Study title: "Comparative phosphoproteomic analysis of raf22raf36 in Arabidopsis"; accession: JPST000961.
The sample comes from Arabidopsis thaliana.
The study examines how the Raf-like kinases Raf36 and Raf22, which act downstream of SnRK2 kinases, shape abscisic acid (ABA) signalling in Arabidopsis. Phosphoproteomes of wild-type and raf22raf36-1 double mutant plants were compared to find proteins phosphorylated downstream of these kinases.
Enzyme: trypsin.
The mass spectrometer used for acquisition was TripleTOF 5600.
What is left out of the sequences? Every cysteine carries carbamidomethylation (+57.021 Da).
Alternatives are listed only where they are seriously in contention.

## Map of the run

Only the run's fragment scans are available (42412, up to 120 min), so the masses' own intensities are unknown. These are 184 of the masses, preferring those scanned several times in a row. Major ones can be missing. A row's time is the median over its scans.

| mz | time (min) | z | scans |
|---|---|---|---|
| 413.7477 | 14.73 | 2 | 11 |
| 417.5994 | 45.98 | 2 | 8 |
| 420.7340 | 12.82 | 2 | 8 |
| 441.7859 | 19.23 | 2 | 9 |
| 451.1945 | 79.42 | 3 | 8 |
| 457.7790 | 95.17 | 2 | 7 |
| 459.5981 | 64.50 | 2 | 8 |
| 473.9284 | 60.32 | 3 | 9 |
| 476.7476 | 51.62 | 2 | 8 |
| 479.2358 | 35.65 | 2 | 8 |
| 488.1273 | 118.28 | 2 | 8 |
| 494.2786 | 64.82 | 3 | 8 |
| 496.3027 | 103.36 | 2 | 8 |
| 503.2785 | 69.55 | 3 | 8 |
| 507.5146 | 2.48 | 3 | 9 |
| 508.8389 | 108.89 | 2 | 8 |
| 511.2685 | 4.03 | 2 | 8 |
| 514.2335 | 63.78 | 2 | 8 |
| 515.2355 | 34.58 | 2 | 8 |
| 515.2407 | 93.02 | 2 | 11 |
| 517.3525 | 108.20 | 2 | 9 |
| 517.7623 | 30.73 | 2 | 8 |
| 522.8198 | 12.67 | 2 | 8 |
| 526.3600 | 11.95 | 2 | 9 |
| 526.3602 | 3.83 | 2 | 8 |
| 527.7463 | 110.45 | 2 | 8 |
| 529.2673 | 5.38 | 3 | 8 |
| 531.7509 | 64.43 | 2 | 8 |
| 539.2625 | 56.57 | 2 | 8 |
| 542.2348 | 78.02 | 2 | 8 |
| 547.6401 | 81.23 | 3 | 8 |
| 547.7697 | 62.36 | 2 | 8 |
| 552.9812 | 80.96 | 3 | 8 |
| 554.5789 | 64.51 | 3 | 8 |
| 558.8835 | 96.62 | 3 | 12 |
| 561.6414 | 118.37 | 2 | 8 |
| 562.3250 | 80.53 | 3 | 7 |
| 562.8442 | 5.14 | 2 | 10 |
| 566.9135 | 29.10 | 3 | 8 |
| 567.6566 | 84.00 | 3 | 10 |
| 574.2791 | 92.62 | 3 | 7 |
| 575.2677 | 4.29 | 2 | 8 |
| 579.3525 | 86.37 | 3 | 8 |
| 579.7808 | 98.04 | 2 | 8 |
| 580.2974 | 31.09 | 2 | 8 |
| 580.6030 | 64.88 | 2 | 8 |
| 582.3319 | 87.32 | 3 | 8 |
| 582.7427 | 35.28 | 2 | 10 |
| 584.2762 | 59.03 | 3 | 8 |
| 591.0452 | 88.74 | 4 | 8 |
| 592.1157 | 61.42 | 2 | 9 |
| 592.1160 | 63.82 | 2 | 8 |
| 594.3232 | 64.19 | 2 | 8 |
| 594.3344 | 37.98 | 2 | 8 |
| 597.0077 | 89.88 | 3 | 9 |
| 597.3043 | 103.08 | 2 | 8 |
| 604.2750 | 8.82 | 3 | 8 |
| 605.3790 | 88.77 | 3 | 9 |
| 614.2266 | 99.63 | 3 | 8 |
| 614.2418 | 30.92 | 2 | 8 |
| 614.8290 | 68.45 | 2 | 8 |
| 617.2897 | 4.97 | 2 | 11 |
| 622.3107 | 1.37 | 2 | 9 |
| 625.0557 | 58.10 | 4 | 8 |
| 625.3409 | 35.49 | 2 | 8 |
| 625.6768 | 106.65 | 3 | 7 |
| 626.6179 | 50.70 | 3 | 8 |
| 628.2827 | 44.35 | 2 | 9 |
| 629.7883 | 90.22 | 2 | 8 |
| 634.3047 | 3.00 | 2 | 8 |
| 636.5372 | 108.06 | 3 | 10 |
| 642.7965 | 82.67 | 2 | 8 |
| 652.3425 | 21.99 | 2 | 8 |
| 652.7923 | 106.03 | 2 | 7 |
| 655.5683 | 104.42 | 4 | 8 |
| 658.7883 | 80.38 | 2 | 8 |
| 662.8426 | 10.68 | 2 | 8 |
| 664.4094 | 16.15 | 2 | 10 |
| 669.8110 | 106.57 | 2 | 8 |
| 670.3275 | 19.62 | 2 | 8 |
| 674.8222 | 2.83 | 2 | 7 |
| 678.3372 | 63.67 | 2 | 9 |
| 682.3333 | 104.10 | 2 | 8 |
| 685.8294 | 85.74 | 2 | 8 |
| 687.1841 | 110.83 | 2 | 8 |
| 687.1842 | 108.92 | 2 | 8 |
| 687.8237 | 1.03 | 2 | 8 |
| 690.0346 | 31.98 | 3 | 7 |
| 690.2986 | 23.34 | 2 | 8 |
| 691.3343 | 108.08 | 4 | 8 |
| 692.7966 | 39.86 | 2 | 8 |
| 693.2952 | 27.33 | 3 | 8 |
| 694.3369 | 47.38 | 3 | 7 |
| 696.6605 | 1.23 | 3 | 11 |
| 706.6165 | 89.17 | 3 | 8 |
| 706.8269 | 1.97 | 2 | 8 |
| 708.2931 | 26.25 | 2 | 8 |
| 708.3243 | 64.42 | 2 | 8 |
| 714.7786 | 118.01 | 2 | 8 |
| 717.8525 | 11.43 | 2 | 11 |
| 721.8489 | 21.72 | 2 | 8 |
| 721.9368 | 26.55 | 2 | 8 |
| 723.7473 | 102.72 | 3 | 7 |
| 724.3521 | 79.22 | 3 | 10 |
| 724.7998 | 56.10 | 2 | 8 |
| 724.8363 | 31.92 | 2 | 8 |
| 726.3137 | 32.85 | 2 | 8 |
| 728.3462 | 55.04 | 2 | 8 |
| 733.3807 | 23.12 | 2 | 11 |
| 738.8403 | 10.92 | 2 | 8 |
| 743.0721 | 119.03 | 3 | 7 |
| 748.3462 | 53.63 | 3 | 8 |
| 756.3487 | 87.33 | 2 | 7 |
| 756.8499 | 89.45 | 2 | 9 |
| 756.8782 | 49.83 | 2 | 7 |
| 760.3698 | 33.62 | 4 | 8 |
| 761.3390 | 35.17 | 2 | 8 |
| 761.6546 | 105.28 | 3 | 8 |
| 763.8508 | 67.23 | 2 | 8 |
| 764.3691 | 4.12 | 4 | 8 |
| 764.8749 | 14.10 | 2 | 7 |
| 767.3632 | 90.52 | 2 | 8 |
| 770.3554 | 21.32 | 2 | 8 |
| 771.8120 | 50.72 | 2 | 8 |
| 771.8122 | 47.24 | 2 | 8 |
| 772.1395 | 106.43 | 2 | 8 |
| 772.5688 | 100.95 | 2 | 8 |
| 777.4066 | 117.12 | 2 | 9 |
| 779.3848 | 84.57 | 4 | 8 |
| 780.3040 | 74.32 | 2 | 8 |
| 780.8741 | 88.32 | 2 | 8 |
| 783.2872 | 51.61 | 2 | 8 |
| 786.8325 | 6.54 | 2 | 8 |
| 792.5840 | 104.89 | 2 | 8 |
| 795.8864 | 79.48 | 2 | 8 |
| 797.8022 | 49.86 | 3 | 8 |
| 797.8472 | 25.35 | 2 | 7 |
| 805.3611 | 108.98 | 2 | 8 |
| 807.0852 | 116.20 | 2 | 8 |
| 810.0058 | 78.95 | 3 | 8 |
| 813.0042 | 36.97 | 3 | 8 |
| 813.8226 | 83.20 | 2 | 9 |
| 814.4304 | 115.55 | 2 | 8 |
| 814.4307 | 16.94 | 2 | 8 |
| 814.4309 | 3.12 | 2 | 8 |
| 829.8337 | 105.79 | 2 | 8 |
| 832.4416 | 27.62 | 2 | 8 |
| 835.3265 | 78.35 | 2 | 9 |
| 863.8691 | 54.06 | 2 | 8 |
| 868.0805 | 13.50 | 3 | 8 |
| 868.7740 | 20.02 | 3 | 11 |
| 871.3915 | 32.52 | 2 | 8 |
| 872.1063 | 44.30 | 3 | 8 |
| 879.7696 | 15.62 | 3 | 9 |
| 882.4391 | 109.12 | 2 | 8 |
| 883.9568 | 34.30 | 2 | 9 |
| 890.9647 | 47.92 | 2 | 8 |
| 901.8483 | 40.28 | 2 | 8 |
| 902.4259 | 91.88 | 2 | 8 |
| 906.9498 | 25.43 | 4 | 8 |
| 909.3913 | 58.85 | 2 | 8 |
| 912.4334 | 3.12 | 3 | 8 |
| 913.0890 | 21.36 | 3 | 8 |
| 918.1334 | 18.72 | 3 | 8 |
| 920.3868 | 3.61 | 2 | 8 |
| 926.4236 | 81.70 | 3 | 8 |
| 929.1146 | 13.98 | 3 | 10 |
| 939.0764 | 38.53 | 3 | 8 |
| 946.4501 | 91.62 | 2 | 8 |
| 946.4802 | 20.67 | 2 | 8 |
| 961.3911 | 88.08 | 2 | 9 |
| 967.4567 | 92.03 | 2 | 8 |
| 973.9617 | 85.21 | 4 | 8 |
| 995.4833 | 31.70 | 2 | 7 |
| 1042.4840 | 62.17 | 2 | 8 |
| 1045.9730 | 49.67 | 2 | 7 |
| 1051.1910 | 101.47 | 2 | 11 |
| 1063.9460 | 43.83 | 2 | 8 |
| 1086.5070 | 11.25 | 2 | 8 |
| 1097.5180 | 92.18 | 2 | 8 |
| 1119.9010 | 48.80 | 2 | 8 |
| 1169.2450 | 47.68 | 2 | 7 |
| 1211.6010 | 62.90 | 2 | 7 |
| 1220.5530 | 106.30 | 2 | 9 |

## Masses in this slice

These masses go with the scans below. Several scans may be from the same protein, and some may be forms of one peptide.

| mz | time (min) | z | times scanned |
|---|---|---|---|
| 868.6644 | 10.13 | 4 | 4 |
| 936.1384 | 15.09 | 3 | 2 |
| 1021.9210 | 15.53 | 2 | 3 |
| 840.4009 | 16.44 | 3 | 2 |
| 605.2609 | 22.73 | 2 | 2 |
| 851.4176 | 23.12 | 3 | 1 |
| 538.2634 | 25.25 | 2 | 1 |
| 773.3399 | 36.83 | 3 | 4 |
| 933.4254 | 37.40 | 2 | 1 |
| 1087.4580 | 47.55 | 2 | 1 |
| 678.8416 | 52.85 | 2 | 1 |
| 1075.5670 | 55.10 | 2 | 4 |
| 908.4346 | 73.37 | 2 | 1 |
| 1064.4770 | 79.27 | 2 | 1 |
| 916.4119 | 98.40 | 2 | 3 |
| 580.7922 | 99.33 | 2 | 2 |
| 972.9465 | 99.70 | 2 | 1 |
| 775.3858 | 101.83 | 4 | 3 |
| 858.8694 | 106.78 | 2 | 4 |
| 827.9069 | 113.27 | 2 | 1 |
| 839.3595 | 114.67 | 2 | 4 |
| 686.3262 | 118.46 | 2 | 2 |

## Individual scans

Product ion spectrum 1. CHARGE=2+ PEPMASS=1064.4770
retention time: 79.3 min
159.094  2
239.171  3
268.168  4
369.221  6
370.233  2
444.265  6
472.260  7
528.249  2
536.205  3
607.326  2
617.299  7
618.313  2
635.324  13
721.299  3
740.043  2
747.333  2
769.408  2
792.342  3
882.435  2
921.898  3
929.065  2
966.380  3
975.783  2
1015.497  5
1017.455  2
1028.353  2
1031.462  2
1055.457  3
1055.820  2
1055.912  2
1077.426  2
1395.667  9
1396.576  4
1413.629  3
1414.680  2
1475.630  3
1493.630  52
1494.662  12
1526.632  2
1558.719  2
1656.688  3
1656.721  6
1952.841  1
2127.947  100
Top candidate: ATLWYPSSQQSSAANS[Phospho]PPR - confident, 99%
From: hypothetical protein (At1g16520, A0A178W1A5)
Fragment ions: 369.221 y3+ +PPR | 536.205 y4+ +S[Phospho] | 721.299 y6+ +AN | 792.342 y7+ +A | 966.380 y9+ +SS | 1396.576 y13+ | 1493.630 y14+ +P | 747.333 y14++ | 1656.688 y15+ +Y | 921.898 y16++ +W | 472.260 b4+ | 635.324 b5+ +Y | 1077.426 y10-NH3+ | 1395.667 y14-H3PO4+ | 1475.630 y14-H2O+ | 1558.719 y15-H3PO4+ | 268.168 b3-H2O+ | 617.299 b5-H2O+ | 1017.455 b9-NH3+ | 607.326 a5+ | 1015.497 prec-H3PO4++ | 1055.457 prec-H2O++ | 2127.947 prec+ | 159.094 immonium W

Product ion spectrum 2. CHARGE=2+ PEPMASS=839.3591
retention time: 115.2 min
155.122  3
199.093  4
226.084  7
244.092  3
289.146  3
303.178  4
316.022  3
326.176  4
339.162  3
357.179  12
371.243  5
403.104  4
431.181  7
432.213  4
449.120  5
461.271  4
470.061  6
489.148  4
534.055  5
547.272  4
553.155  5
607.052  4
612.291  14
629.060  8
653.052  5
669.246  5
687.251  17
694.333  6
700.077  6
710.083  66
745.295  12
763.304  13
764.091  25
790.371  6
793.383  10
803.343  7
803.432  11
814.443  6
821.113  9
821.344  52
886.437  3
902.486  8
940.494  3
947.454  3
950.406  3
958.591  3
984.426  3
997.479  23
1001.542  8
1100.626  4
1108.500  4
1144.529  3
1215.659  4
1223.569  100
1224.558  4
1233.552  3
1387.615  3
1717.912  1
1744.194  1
Top candidate: S[Phospho]SSIPEGFVFDEQR - possible, 55%; else SS[Phospho]SIPEGFVFDEQR - unlikely, 20%; else SSS[Phospho]IPEGFVFDEQR - unlikely, 20%
The site of the modification is ambiguous.
From: Ninja-family protein AFP4 (AFP4, Q9S7Z2)
Fragment ions for the leading candidate: 303.178 y2+ +QR | 432.213 y3+ +E | 793.383 y6+ +VFD | 997.479 y8+ +GF | 1223.569 y10+ +PE | 612.291 y10++ | 984.426 b9+ | 1108.500 y9-H2O+ | 244.092 b3-H3PO4+ | 357.179 b4-H3PO4+ | 886.437 b9-H3PO4+ | 790.371 prec-H3PO4++ | 1224.558 y10+ isotope

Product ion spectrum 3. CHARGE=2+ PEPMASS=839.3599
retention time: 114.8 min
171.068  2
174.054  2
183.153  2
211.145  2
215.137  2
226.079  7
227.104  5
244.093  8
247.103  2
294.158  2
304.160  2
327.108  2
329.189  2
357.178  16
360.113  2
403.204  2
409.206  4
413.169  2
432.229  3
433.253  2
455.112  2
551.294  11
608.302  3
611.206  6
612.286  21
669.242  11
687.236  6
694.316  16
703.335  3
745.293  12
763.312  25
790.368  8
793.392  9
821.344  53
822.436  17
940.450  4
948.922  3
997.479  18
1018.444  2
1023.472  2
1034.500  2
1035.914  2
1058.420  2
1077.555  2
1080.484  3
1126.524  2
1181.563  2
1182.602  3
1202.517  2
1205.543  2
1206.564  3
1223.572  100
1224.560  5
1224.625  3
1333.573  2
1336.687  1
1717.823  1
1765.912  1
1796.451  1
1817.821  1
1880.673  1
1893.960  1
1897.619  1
Top candidate: SSS[Phospho]IPEGFVFDEQR - possible, 40%; else S[Phospho]SSIPEGFVFDEQR - unlikely, 35%; else SS[Phospho]SIPEGFVFDEQR - unlikely, 25%
The site of the modification is ambiguous.
From: Ninja-family protein AFP4 (AFP4, Q9S7Z2)
Fragment ions for the leading candidate: 432.229 y3+ +EQR | 694.316 y5+ +FD | 793.392 y6+ +V | 940.450 y7+ +F | 997.479 y8+ +G | 1126.524 y9+ +E | 1223.572 y10+ +P | 612.286 y10++ | 1336.687 y11+ +I | 1205.543 y10-H2O+ | 1206.564 y10-NH3+ | 703.335 y12-H3PO4++ | 244.093 b3-H3PO4+ | 357.178 b4-H3PO4+ | 790.368 prec-H3PO4++ | 183.153 int IP-CO | 211.145 int IP | 227.104 int PE | 1224.560 y10+ isotope

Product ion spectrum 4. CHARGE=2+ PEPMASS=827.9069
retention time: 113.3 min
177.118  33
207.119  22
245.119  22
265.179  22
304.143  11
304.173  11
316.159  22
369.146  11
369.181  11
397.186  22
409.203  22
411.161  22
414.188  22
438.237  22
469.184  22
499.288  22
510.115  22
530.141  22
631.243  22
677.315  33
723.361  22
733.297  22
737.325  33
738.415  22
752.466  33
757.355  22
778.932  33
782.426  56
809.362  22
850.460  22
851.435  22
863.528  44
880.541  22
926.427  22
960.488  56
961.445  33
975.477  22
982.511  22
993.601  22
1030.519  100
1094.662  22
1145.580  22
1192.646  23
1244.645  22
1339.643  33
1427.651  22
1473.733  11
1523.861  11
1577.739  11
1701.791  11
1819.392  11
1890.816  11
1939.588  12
Top candidate: TDVM[Oxidation]TLQGLGLVS[Phospho]PK - confident, 99%
From: Probable galactinol--sucrose galactosyltransferase 6 (RFS6, Q8RX87)
Fragment ions: 411.161 y3+ +S[Phospho]PK | 850.460 y8+ | 1192.646 y11+ +TLQ | 1339.643 y12+ +M[Oxidation] | 677.315 b6+ | 975.477 b9+ +QGL | 1145.580 b11+ +GL | 1244.645 b12+ +V | 752.466 y8-H3PO4+ | 880.541 y9-H3PO4+ | 960.488 y9-H2O+ | 993.601 y10-H3PO4+ | 1094.662 y11-H3PO4+ | 778.932 prec-H3PO4++

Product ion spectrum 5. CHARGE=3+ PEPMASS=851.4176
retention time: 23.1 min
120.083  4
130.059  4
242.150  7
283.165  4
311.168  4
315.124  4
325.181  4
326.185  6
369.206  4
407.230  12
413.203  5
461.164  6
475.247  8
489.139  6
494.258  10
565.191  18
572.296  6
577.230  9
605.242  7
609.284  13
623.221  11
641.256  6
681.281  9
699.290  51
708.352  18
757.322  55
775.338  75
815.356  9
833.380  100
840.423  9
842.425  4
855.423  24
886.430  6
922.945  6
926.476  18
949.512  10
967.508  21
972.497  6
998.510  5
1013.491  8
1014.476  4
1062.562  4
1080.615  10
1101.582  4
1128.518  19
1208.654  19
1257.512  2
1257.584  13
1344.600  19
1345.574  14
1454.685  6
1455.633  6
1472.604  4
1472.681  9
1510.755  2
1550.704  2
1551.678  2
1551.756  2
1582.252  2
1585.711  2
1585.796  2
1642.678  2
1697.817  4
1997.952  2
Top candidate: PIASSPDLSVLQSEDSAFVDSPYK - confident, 98%
From: Small ribosomal subunit protein cS22 (PSRP2, Q8VYM4)
Fragment ions: 407.230 y3+ +PYK | 494.258 y4+ +S | 609.284 y5+ +D | 708.352 y6+ +V | 855.423 y7+ +F | 926.476 y8+ +A | 1013.491 y9+ +S | 1128.518 y10+ +D | 1257.584 y11+ +E | 1344.600 y12+ +S | 1472.681 y13+ +Q | 1585.711 y14+ +L | 886.430 y16++ +SV | 369.206 b4+ | 967.508 b10+ | 1080.615 b11+ +L | 1208.654 b12+ +Q | 1697.817 b17+ | 1454.685 y13-H2O+ | 1455.633 y13-NH3+ | 949.512 b10-H2O+ | 1062.562 b11-H2O+ | 413.203 int SPDL | 120.083 immonium F

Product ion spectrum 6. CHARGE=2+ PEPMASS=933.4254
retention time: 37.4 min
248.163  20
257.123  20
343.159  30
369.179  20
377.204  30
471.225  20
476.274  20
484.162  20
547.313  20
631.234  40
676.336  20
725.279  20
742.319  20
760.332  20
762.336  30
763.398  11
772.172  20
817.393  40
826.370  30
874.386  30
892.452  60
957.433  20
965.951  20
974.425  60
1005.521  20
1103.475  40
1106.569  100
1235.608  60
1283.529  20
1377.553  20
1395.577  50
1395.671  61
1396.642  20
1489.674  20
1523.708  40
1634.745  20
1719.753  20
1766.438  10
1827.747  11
Top candidate: DVQQCETIESEAVETK - confident, 99%
From: Similarity to heat shock protein (Q9FND5)
Fragment ions: 248.163 y2+ +TK | 377.204 y3+ +E | 476.274 y4+ +V | 547.313 y5+ +A | 676.336 y6+ +E | 763.398 y7+ +S | 892.452 y8+ +E | 1005.521 y9+ +I | 1106.569 y10+ +T | 1235.608 y11+ +E | 1395.671 y12+ +C | 1523.708 y13+ +Q | 762.336 y13++ | 826.370 y14++ +Q | 343.159 b3+ +DVQ | 471.225 b4+ +Q | 631.234 b5+ +C | 974.425 b8+ +ETI | 1103.475 b9+ +E | 1489.674 b13+ | 1719.753 b15+ +ET | 1634.745 y14-NH3+ | 817.393 y14-H2O++ | 957.433 b8-NH3+ | 257.123 int QQ

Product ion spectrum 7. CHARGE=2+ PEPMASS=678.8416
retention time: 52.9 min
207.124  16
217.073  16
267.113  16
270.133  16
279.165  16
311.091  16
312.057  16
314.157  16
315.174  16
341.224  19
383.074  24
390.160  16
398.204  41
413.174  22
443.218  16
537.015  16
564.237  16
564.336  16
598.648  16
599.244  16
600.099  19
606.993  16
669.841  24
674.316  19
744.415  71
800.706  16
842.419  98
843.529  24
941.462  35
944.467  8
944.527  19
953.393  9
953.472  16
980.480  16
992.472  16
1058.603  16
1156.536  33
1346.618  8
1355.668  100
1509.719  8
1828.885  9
Top candidate: SLNTVT[Phospho]QSLSVK - likely, 70%; else SLNTVTQS[Phospho]LSVK - unlikely, 15%; else another sequence or form - unlikely, 15%
The site of the modification is ambiguous.
From: Phosphatidylinositol 4-phosphate 5-kinase 7 (PIP5K7, Q9SUI2)
Fragment ions for the leading candidate: 842.419 y7+ | 941.462 y8+ +V | 1156.536 y10+ +NT | 315.174 b3+ +SLN | 744.415 y7-H3PO4+ | 944.527 y9-H3PO4+ | 1058.603 y10-H3PO4+ | 398.204 b4-H2O+ | 669.841 prec-H2O++

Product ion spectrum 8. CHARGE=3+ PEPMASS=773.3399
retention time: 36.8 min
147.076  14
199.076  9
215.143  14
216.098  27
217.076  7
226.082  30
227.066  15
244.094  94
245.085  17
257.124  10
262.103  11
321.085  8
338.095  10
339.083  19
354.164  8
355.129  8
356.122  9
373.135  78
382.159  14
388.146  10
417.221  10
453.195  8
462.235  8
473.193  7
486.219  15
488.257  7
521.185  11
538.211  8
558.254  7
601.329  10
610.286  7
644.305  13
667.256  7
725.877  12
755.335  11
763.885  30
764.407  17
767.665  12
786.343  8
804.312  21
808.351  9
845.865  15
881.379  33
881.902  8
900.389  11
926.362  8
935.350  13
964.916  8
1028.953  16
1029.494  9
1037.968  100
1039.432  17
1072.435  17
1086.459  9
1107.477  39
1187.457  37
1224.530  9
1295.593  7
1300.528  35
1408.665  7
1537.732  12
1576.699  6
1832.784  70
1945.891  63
Top candidate: NEELAANYLLDHMHEFEDQ - confident, 99%
From: Ubiquitin receptor RAD23d (RAD23D, Q84L30)
Fragment ions: 147.076 y1+ +Q | 262.103 y2+ +D | 538.211 y4+ +FE | 667.256 y5+ +E | 804.312 y6+ +H | 935.350 y7+ +M | 1072.435 y8+ +H | 1187.457 y9+ +D | 1300.528 y10+ +L | 1576.699 y12+ +YL | 845.865 y13++ +N | 881.379 y14++ +A | 1832.784 y15+ +A | 1945.891 y16+ +L | 1037.968 y17++ +E | 244.094 b2+ +NE | 373.135 b3+ +E | 486.219 b4+ +L | 1028.953 b17++ | 1086.459 b18++ +D | 521.185 y4-NH3+ | 964.916 y16-NH3++ | 226.082 b2-H2O+ | 227.066 b2-NH3+ | 355.129 b3-H2O+ | 610.286 b6-H2O+ | 881.902 b15-H2O++ | 216.098 a2+ | 767.665 prec-NH3+++ | 257.124 int AAN | 462.235 int ANYL

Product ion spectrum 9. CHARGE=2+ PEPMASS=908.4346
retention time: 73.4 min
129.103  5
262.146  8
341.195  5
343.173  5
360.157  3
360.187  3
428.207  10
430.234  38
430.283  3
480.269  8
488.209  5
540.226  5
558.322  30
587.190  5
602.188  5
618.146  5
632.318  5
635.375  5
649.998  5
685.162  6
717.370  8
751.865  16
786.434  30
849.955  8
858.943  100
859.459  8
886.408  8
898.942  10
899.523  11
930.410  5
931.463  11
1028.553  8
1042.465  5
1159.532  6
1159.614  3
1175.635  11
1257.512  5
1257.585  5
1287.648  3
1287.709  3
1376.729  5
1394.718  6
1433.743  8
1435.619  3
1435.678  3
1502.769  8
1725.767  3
Top candidate: TLS[Phospho]GSNFEIEVKPADK via the M+1 peak - probable, 85%; else T[Phospho]LSGSNFEIEVKPADK via the M+1 peak - unlikely, 10%
The site of the modification is ambiguous.
From: Ubiquitin receptor RAD23d (RAD23D, Q84L30)
Fragment ions for the leading candidate: 262.146 y2+ +DK | 430.234 y4+ +PA | 558.322 y5+ +K | 786.434 y7+ +EV | 899.523 y8+ +I | 1028.553 y9+ +E | 1175.635 y10+ +F | 1376.729 y12+ +SN | 1433.743 y13+ +G | 717.370 y13++ | 1257.512 b11+ | 129.103 y1-H2O+ | 1502.769 y14-H3PO4+ | 751.865 y14-H3PO4++ | 341.195 b4-H3PO4+ | 428.207 b5-H3PO4+ | 931.463 b9-H3PO4+ | 1159.532 b11-H3PO4+ | 1287.648 b12-H3PO4+ | 858.943 prec-H3PO4++ | 898.942 prec-H2O++

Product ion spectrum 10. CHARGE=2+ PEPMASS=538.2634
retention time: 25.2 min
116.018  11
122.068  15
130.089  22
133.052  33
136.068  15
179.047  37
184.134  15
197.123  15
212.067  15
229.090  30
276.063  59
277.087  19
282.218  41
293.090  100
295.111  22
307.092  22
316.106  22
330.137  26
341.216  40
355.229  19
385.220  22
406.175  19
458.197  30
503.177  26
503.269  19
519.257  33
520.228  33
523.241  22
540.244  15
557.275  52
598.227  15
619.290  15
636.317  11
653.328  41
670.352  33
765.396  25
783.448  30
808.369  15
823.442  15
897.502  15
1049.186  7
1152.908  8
Top candidate: NNTQVLINC - confident, 99%
From: snRNP core protein D2 (C24_LOCUS16545, A0A5S9XN75)
Fragment ions: 179.047 y1+ +C | 293.090 y2+ +N | 406.175 y3+ +I | 519.257 y4+ +L | 229.090 b2+ +NN | 330.137 b3+ +T | 458.197 b4+ +Q | 557.275 b5+ +V | 670.352 b6+ +L | 783.448 b7+ +I | 897.502 b8+ +N | 276.063 y2-NH3+ | 212.067 b2-NH3+ | 540.244 b5-NH3+ | 653.328 b6-NH3+ | 765.396 b7-H2O+ | 341.216 int QVL

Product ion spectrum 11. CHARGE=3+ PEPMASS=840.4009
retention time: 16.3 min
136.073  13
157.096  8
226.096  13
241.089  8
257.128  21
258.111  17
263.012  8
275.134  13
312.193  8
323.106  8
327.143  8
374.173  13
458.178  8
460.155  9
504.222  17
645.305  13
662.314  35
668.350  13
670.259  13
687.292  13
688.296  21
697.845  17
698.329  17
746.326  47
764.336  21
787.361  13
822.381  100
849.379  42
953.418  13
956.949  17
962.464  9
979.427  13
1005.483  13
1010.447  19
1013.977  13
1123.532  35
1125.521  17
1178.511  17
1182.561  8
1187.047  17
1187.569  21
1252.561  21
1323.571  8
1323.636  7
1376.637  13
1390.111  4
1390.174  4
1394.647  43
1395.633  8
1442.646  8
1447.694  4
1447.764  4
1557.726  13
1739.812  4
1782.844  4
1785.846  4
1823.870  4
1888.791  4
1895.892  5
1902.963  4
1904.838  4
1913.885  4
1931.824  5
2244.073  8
Top candidate: DDINSAHSLGLEAAYINQNFAQQ - confident, 99%
From: Eukaryotic translation initiation factor 3 subunit D (At5g44320, Q9FKV6)
Fragment ions: 275.134 y2+ +QQ | 849.379 y7+ | 962.464 y8+ +I | 1125.521 y9+ +Y | 458.178 b4+ | 953.418 b9+ | 1010.447 b10+ +G | 1123.532 b11+ +L | 1252.561 b12+ +E | 1323.636 b13+ +A | 662.314 b13++ | 1394.647 b14+ +A | 697.845 b14++ | 1557.726 b15+ +Y | 956.949 b18++ +INQ | 1013.977 b19++ +N | 1187.047 b22++ +FAQ | 257.128 y2-H2O+ | 258.111 y2-NH3+ | 1376.637 b14-H2O+ | 1895.892 b18-NH3+ | 1005.483 b19-NH3++ | 1178.511 b22-NH3++ | 504.222 int NQNF | 136.073 immonium Y | 1395.633 b14+ isotope

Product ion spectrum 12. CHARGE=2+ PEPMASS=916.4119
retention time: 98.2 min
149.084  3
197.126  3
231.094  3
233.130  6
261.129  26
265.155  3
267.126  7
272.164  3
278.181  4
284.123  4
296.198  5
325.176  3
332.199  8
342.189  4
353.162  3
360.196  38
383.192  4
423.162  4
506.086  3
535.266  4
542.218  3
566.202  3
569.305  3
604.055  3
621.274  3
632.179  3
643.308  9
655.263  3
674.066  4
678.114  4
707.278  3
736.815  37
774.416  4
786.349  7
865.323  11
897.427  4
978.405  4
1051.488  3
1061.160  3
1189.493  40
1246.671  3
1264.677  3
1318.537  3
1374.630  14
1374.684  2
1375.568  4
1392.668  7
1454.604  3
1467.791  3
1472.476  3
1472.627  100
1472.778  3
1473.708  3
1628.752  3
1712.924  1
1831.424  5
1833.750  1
Top candidate: M[Oxidation]LVPGEPNISY[Phospho]ICSR - possible, 45%; else M[Oxidation]LVPGEPNIS[Phospho]YICSR - possible, 45%; else M[Oxidation]LVPGEPNISYICS[Phospho]R - unlikely, 10%
The site of the modification is ambiguous.
From: Shaggy-related protein kinase theta (ASK8, Q96287)
Fragment ions for the leading candidate: 535.266 y4+ | 865.323 y6+ +SY[Phospho] | 978.405 y7+ +I | 1189.493 y9+ +PN | 1318.537 y10+ +E | 1375.568 y11+ +G | 1472.627 y12+ +P | 736.815 y12++ | 786.349 y13++ +V | 261.129 b2+ +M[Oxidation]L | 360.196 b3+ +V | 643.308 b6+ +PGE | 1454.604 y12-H2O+ | 197.126 b2-CH4SO+ | 296.198 b3-CH4SO+ | 342.189 b3-H2O+ | 233.130 a2+ | 332.199 a3+ | 284.123 int PGE | 383.192 int VPGE

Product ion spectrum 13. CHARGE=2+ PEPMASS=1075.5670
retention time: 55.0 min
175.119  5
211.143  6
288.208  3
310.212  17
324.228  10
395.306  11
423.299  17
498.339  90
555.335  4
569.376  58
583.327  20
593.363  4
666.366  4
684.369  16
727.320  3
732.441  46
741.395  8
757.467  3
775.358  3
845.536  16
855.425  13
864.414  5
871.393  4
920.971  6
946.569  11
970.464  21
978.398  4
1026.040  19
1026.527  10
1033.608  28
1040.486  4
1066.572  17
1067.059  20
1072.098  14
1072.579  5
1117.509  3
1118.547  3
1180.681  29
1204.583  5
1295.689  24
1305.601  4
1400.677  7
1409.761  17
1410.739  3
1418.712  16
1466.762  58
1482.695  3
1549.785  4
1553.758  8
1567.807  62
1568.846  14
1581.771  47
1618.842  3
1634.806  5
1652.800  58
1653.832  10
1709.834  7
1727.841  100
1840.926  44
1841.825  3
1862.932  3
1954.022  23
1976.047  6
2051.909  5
Top candidate: VPIICTGNDFSTLYAPLIR - confident, 99%
From: Ribulose bisphosphate carboxylase/oxygenase activase, chloroplastic (RCA, P10896)
Fragment ions: 175.119 y1+ +R | 288.208 y2+ +I | 498.339 y4+ +PL | 569.376 y5+ +A | 732.441 y6+ +Y | 845.536 y7+ +L | 946.569 y8+ +T | 1033.608 y9+ +S | 1180.681 y10+ +F | 1295.689 y11+ +D | 1409.761 y12+ +N | 1466.762 y13+ +G | 1567.807 y14+ +T | 1727.841 y15+ +C | 864.414 y15++ | 1840.926 y16+ +I | 920.971 y16++ | 1954.022 y17+ +I | 1026.040 y18++ +P | 310.212 b3+ +VPI | 423.299 b4+ +I | 583.327 b5+ +C | 684.369 b6+ +T | 741.395 b7+ +G | 855.425 b8+ +N | 970.464 b9+ +D | 1117.509 b10+ +F | 1204.583 b11+ +S | 1305.601 b12+ +T | 1418.712 b13+ +L | 1581.771 b14+ +Y | 1652.800 b15+ +A | 1862.932 b17+ +PL | 1976.047 b18+ +I | 1549.785 y14-H2O+ | 1709.834 y15-H2O+ | 666.366 b6-H2O+ | 1400.677 b13-H2O+ | 1634.806 b15-H2O+ | 395.306 a4+ | 555.335 a5+ | 1553.758 a14+ | 1066.572 prec-H2O++ | 1067.059 prec-NH3++ | 211.143 int PI | 324.228 int PII | 1026.527 y18++ isotope

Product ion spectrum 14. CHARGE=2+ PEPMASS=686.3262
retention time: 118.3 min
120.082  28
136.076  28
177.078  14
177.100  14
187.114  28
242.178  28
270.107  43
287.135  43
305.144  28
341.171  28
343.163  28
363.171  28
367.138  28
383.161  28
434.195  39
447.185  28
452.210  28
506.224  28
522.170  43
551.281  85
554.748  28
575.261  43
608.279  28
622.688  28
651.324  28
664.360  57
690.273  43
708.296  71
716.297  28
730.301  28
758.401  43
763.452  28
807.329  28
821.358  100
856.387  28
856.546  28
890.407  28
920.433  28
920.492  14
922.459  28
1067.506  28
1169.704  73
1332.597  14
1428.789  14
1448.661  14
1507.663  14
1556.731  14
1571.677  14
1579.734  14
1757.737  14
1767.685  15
Top candidate: SDYQDVIVFQSA - probable, 90%
From: Spermidine synthase 1 (SPDSYN1, Q9ZUB3) (or a close relative)
Fragment ions: 305.144 y3+ +QSA | 452.210 y4+ +F | 551.281 y5+ +V | 664.360 y6+ +I | 763.452 y7+ +V | 708.296 b6+ | 821.358 b7+ +I | 920.433 b8+ +V | 1067.506 b9+ +F | 287.135 y3-H2O+ | 434.195 y4-H2O+ | 690.273 b6-H2O+ | 343.163 int QDV | 363.171 int FQS | 506.224 int YQDV | 120.082 immonium F | 136.076 immonium Y

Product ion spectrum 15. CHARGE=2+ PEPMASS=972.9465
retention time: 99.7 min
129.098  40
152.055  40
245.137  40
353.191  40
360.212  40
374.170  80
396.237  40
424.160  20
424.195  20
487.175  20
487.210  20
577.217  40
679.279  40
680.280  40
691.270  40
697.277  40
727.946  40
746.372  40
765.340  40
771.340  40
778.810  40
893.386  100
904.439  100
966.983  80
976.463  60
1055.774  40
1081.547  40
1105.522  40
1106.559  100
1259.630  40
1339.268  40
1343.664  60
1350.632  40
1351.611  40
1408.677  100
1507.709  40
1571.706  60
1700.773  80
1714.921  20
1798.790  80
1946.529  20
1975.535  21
Top candidate: LMEYGN[Deamidated]MLVM[Oxidation]EQENVK - possible, 60%; else LMEYGNMLVM[Oxidation]EQENVK via the M+1 peak - unlikely, 10%; else LMEYGN[Deamidated]M[Oxidation]LVMEQENVK - unlikely, 5%; else another sequence or form - unlikely, 25%
From: Ribulose bisphosphate carboxylase/oxygenase activase, chloroplastic (RCA, P10896), if the peptide is right
Fragment ions for the leading candidate: 360.212 y3+ +NVK | 746.372 y6+ +EQE | 893.386 y7+ +M[Oxidation] | 1105.522 y9+ +LV | 1351.611 y11+ +N[Deamidated]M | 1408.677 y12+ +G | 1571.706 y13+ +Y | 1700.773 y14+ +E | 245.137 b2+ +LM | 374.170 b3+ +E | 1798.790 b15+ | 1507.709 y13-CH4SO+ | 691.270 b6-H2O+ | 424.160 int MEY

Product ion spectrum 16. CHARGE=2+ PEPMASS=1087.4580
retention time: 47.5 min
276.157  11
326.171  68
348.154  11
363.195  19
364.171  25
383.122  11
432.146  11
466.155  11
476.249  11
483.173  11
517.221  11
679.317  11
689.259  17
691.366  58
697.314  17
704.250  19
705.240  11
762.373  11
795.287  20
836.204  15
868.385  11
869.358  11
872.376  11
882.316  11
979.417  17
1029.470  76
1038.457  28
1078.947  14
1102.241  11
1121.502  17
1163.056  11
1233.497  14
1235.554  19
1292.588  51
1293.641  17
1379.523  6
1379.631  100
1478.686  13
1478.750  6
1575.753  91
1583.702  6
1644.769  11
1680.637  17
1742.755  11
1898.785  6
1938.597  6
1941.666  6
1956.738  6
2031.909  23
Top candidate: SENTS[Phospho]PVSGNDSDLSQLSEK - possible, 60%; else S[Phospho]ENTSPVSGNDSDLSQLSEK - unlikely, 25%; else SENT[Phospho]SPVSGNDSDLSQLSEK - unlikely, 10%
The site of the modification is ambiguous.
From: Calmodulin-binding transcription activator 3 (CAMTA3, Q8GSA7)
Fragment ions for the leading candidate: 276.157 y2+ +EK | 363.195 y3+ +S | 691.366 y6+ +SQL | 1121.502 y10+ | 1235.554 y11+ +N | 1292.588 y12+ +G | 1379.631 y13+ +S | 1478.686 y14+ +V | 1575.753 y15+ +P | 1742.755 y16+ +S[Phospho] | 979.417 y18++ +NT | 795.287 b7+ | 882.316 b8+ +S | 1898.785 b18+ | 1644.769 y16-H3PO4+ | 697.314 b7-H3PO4+ | 1680.637 b16-H2O+ | 1038.457 prec-H3PO4++ | 1078.947 prec-NH3++

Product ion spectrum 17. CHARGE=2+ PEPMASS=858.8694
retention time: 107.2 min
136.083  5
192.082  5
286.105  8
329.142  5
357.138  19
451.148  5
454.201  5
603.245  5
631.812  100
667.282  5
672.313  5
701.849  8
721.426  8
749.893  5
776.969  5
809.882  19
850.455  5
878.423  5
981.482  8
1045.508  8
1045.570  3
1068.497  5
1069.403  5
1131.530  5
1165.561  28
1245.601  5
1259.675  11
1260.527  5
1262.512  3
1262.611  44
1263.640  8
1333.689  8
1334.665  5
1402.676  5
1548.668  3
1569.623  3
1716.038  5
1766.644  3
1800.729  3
Top candidate: SES[Phospho]APPSMEGSFAALR - possible, 50%; else S[Phospho]ESAPPSMEGSFAALR - possible, 45%
The site of the modification is ambiguous.
From: Pumilio homolog 5 (APUM5, Q9LJX4)
Fragment ions for the leading candidate: 721.426 y7+ | 850.455 y8+ +E | 981.482 y9+ +M | 1068.497 y10+ +S | 1165.561 y11+ +P | 1262.611 y12+ +P | 631.812 y12++ | 1333.689 y13+ +A | 1245.601 y12-NH3+ | 1402.676 y14-H3PO4+ | 701.849 y14-H3PO4++ | 286.105 b3-H3PO4+ | 357.138 b4-H3PO4+ | 454.201 b5-H3PO4+ | 1260.527 b13-H3PO4+ | 809.882 prec-H3PO4++

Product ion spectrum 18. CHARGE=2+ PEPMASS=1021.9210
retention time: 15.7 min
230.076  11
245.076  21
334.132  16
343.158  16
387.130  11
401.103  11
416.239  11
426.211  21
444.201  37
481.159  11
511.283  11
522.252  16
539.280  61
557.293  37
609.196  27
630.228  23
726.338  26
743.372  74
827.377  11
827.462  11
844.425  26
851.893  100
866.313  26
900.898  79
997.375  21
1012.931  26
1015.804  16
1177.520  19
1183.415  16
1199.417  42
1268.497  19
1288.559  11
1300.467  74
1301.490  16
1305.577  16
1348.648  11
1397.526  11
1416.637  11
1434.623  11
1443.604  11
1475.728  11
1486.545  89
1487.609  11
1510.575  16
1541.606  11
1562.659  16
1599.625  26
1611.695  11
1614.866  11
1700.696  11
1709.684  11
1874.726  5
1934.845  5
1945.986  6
Top candidate: DNLTLWTSDMQEQM[Oxidation]DEA - confident, 99%
From: 14-3-3-like protein G-BOX factor 14 lambda (GRF6, P48349) (or a close relative)
Fragment ions: 334.132 y3+ +DEA | 481.159 y4+ +M[Oxidation] | 866.313 y7+ +QEQ | 997.375 y8+ +M | 1199.417 y10+ +SD | 1300.467 y11+ +T | 1486.545 y12+ +W | 1599.625 y13+ +L | 1700.696 y14+ +T | 230.076 b2+ +DN | 343.158 b3+ +L | 444.201 b4+ +T | 557.293 b5+ +L | 743.372 b6+ +W | 844.425 b7+ +T | 1177.520 b10+ +SDM | 1305.577 b11+ +Q | 1434.623 b12+ +E | 1562.659 b13+ +Q | 1709.684 b14+ +M[Oxidation] | 539.280 b5-H2O+ | 726.338 b6-NH3+ | 827.377 b7-NH3+ | 1288.559 b11-NH3+ | 1416.637 b12-H2O+ | 1012.931 prec-H2O++ | 245.076 int DE | 1301.490 y11+ isotope

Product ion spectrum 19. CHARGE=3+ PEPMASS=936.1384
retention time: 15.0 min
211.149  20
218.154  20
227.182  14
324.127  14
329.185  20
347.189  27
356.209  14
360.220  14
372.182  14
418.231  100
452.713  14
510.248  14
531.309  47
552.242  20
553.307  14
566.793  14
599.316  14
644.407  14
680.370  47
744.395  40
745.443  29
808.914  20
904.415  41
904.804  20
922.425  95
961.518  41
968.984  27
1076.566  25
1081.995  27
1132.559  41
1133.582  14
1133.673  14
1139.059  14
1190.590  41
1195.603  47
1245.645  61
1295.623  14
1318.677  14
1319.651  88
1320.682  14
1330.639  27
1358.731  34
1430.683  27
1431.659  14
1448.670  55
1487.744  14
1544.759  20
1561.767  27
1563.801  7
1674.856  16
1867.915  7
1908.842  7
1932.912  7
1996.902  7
Top candidate: DAHVETPTAPIILEENDSETLIAEAK - confident, 99%
From: Similarity to heat shock protein (Q9FND5)
Fragment ions: 218.154 y2+ +AK | 347.189 y3+ +E | 418.231 y4+ +A | 531.309 y5+ +I | 644.407 y6+ +L | 745.443 y7+ +T | 961.518 y9+ +SE | 1076.566 y10+ +D | 1190.590 y11+ +N | 1319.651 y12+ +E | 1448.670 y13+ +E | 1561.767 y14+ +L | 1674.856 y15+ +I | 324.127 b3+ +DAH | 552.242 b5+ +VE | 922.425 b9+ | 510.248 b10++ +P | 1132.559 b11+ +I | 566.793 b11++ | 1245.645 b12+ +I | 1358.731 b13+ +L | 1487.744 b14+ +E | 744.395 b14++ | 808.914 b15++ +E | 1932.912 b18+ +NDS | 1081.995 b20++ +ET | 1330.639 b25++ | 329.185 y3-H2O+ | 1430.683 y13-H2O+ | 1431.659 y13-NH3+ | 1544.759 y14-NH3+ | 1867.915 y17-NH3+ | 904.415 b9-H2O+ | 452.713 b9-H2O++ | 372.182 int LEE

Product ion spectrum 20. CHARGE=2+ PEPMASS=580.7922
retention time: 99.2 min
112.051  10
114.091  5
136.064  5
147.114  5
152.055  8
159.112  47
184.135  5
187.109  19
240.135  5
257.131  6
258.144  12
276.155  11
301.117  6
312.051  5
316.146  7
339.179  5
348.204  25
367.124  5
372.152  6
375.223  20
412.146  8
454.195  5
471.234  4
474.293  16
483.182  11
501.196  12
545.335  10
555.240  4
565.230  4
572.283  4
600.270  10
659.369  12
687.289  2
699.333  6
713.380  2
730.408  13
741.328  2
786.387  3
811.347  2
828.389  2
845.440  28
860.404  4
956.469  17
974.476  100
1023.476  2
Top candidate: SVEDANAVVEK - confident, 99%
From: Small ribosomal subunit protein cS22 (PSRP2, Q8VYM4)
Fragment ions: 147.114 y1+ +K | 276.155 y2+ +E | 375.223 y3+ +V | 474.293 y4+ +V | 545.335 y5+ +A | 659.369 y6+ +N | 730.408 y7+ +A | 845.440 y8+ +D | 974.476 y9+ +E | 187.109 b2+ +SV | 316.146 b3+ +E | 687.289 b7+ | 786.387 b8+ +V | 258.144 y2-H2O+ | 713.380 y7-NH3+ | 828.389 y8-NH3+ | 956.469 y9-H2O+ | 159.112 a2+ | 572.283 prec-NH3++ | 301.117 int DAN | 372.152 int DANA

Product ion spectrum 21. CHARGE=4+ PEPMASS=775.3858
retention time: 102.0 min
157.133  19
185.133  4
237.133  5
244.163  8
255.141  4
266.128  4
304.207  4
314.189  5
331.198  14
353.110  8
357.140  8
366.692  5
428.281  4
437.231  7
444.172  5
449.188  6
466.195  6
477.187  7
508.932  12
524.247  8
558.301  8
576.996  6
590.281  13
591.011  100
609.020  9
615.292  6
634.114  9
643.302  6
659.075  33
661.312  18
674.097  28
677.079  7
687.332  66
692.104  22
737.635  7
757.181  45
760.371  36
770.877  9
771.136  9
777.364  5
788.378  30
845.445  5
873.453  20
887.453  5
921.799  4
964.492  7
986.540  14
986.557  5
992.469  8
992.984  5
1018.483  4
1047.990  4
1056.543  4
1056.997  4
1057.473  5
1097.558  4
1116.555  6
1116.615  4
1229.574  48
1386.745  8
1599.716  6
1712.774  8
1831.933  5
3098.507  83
Top candidate: ALSDHHVILEGTLLKPNM[Oxidation]VT[Phospho]PGSDSGSKV - likely, 65%; else ALSDHHVILEGTLLKPNM[Oxidation]VTPGSDSGS[Phospho]KV - unlikely, 10%; else ALSDHHVILEGTLLKPNM[Oxidation]VTPGSDS[Phospho]GSKV - unlikely, 5%; else ALSDHHVILEGTLLKPNM[Oxidation]VTPGS[Phospho]DSGSKV - unlikely, 5%
The site of the modification is ambiguous.
From: Fructose-bisphosphate aldolase 4, cytosolic (FBA4, F4KGQ0)
Fragment ions for the leading candidate: 1599.716 y15+ | 1712.774 y16+ +L | 992.469 y19++ +GTL | 1056.997 y20++ +E | 185.133 b2+ +AL | 524.247 b5+ +SDH | 661.312 b6+ +H | 760.371 b7+ +V | 873.453 b8+ +I | 437.231 b8++ | 986.540 b9+ +L | 558.301 b10++ +E | 1386.745 b13+ +GTL | 788.378 b21+++ | 687.332 y14-H3PO4++ | 1047.990 y20-H2O++ | 643.302 b6-H2O+ | 1097.558 b10-H2O+ | 157.133 a2+ | 244.163 a3+ | 770.877 prec-H2O++++ | 771.136 prec-NH3++++ | 3098.507 prec+ | 357.140 int PGSD | 444.172 int PGSDS | 477.187 int SDHH | 992.984 y19++ isotope

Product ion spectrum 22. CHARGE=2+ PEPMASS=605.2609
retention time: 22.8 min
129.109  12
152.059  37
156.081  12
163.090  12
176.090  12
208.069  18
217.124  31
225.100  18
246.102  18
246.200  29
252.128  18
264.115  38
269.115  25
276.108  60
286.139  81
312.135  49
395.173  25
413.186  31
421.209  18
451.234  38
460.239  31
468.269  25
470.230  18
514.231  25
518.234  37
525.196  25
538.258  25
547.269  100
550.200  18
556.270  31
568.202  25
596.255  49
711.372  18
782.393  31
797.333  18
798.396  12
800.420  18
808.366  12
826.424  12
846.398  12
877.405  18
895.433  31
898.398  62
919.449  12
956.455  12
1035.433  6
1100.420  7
Top candidate: SSHTTKPSS[Phospho]PT - probable, 90%
From: Similarity to heat shock protein (Q9FND5)
Fragment ions: 217.124 y2+ +PT | 568.202 y5+ +PSS[Phospho] | 797.333 y7+ +TK | 898.398 y8+ +T | 1035.433 y9+ +H | 518.234 y9++ | 312.135 b3+ +SSH | 413.186 b4+ +T | 514.231 b5+ +T | 826.424 b8+ +KPS | 286.139 y3-H3PO4+ | 470.230 y5-H3PO4+ | 550.200 y5-H2O+ | 800.420 y8-H3PO4+ | 395.173 b4-H2O+ | 808.366 b8-H2O+ | 895.433 b9-H3PO4+ | 556.270 prec-H3PO4++ | 596.255 prec-H2O++ | 225.100 int SH

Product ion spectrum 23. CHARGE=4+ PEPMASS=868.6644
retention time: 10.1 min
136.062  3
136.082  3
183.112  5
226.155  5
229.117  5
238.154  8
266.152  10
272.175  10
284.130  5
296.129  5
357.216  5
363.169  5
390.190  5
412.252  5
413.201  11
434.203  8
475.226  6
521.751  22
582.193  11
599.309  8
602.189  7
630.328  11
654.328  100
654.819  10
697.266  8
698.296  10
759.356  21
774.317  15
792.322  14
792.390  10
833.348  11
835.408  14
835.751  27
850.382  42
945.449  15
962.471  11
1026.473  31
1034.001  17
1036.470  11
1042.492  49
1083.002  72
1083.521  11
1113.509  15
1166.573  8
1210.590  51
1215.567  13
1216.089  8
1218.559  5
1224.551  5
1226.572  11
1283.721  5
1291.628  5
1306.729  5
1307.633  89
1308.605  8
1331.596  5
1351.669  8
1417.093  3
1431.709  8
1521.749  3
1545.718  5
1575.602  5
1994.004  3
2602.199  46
Top candidate: S[Phospho]PEHALFTKPVYDQTEQLPPAPWETQEPR - probable, 90%
From: TOM1-like protein 3 (TOL3, Q9LPL6)
Fragment ions: 272.175 y2+ +PR | 630.328 y5+ +TQE | 759.356 y6+ +E | 945.449 y7+ +W | 1042.492 y8+ +P | 521.751 y8++ | 1113.509 y9+ +A | 1210.590 y10+ +P | 1307.633 y11+ +P | 654.328 y11++ | 602.189 b5+ | 1026.473 b17++ | 1083.002 b18++ +L | 1215.567 b21++ +PPA | 296.129 b3-H3PO4+ | 697.266 b6-H2O+ | 1034.001 b18-H3PO4++ | 1166.573 b21-H3PO4++ | 226.155 int KP | 266.152 int PPA | 475.226 int PVYD | 654.819 y11++ isotope | 1083.521 b18++ isotope | 1216.089 b21++ isotope

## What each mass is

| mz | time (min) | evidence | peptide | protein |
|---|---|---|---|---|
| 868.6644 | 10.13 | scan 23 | S[Phospho]PEHALFTKPVYDQTEQLPPAPWETQEPR | TOL3 |
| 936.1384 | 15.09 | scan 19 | DAHVETPTAPIILEENDSETLIAEAK | Similarity to heat shock protein (Q9FND5) |
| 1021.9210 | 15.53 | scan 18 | DNLTLWTSDMQEQM[Oxidation]DEA | GRF6 (or a close relative) |
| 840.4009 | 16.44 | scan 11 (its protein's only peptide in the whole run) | DDINSAHSLGLEAAYINQNFAQQ | Eukaryotic translation initiation factor 3 subunit D (Q9FKV6) (rests on one peptide) |
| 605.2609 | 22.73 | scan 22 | SSHTTKPSS[Phospho]PT | Similarity to heat shock protein (Q9FND5) |
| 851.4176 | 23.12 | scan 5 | PIASSPDLSVLQSEDSAFVDSPYK | PSRP2 |
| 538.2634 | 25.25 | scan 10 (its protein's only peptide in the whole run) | NNTQVLINC | snRNP core protein D2 (A0A5S9XN75) (rests on one peptide) |
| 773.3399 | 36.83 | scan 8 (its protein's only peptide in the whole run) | NEELAANYLLDHMHEFEDQ | RAD23D (rests on one peptide) |
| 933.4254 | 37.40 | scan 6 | DVQQCETIESEAVETK | Similarity to heat shock protein (Q9FND5) |
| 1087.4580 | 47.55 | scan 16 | SENTS[Phospho]PVSGNDSDLSQLSEK (site uncertain) | CAMTA3 |
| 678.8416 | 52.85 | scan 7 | SLNTVT[Phospho]QSLSVK (site uncertain) | PIP5K7 |
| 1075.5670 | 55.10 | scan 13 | VPIICTGNDFSTLYAPLIR | RCA |
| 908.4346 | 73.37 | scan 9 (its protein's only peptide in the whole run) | TLS[Phospho]GSNFEIEVKPADK via the M+1 peak (site uncertain) | RAD23D (rests on one peptide) |
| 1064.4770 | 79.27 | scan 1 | ATLWYPSSQQSSAANS[Phospho]PPR | hypothetical protein (A0A178W1A5) |
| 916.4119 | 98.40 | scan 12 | M[Oxidation]LVPGEPNISY[Phospho]ICSR (site uncertain) | ASK8 |
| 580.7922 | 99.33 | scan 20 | SVEDANAVVEK | PSRP2 |
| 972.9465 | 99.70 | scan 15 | LMEYGN[Deamidated]MLVM[Oxidation]EQENVK (uncertain) | RCA, if the peptide is right |
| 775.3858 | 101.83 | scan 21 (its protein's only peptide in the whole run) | ALSDHHVILEGTLLKPNM[Oxidation]VT[Phospho]PGSDSGSKV (site uncertain) | FBA4 (rests on one peptide) |
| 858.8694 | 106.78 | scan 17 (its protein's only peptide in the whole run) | SES[Phospho]APPSMEGSFAALR (site uncertain) | APUM5 (rests on one peptide) |
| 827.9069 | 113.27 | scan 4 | TDVM[Oxidation]TLQGLGLVS[Phospho]PK | RFS6 |
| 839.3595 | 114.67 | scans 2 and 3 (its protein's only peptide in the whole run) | S[Phospho]SSIPEGFVFDEQR (site uncertain) | AFP4 (rests on one peptide) |
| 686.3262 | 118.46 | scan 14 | SDYQDVIVFQSA | SPDSYN1 (or a close relative) |

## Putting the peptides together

- Scans 5 and 20: 2 peptides of Small ribosomal subunit protein cS22 (PSRP2, Q8VYM4). These scans cover residues 126-136 and 155-178 of its 253 residues.
- Scans 6, 19 and 22: 3 peptides of Similarity to heat shock protein (Q9FND5). These scans cover residues 659-674, 1981-2006 and 2900-2910 of its 2910 residues.
- Scans 8 and 9: 2 peptides of Ubiquitin receptor RAD23d (RAD23D, Q84L30). These scans cover residues 7-22 and 360-378 of its 378 residues.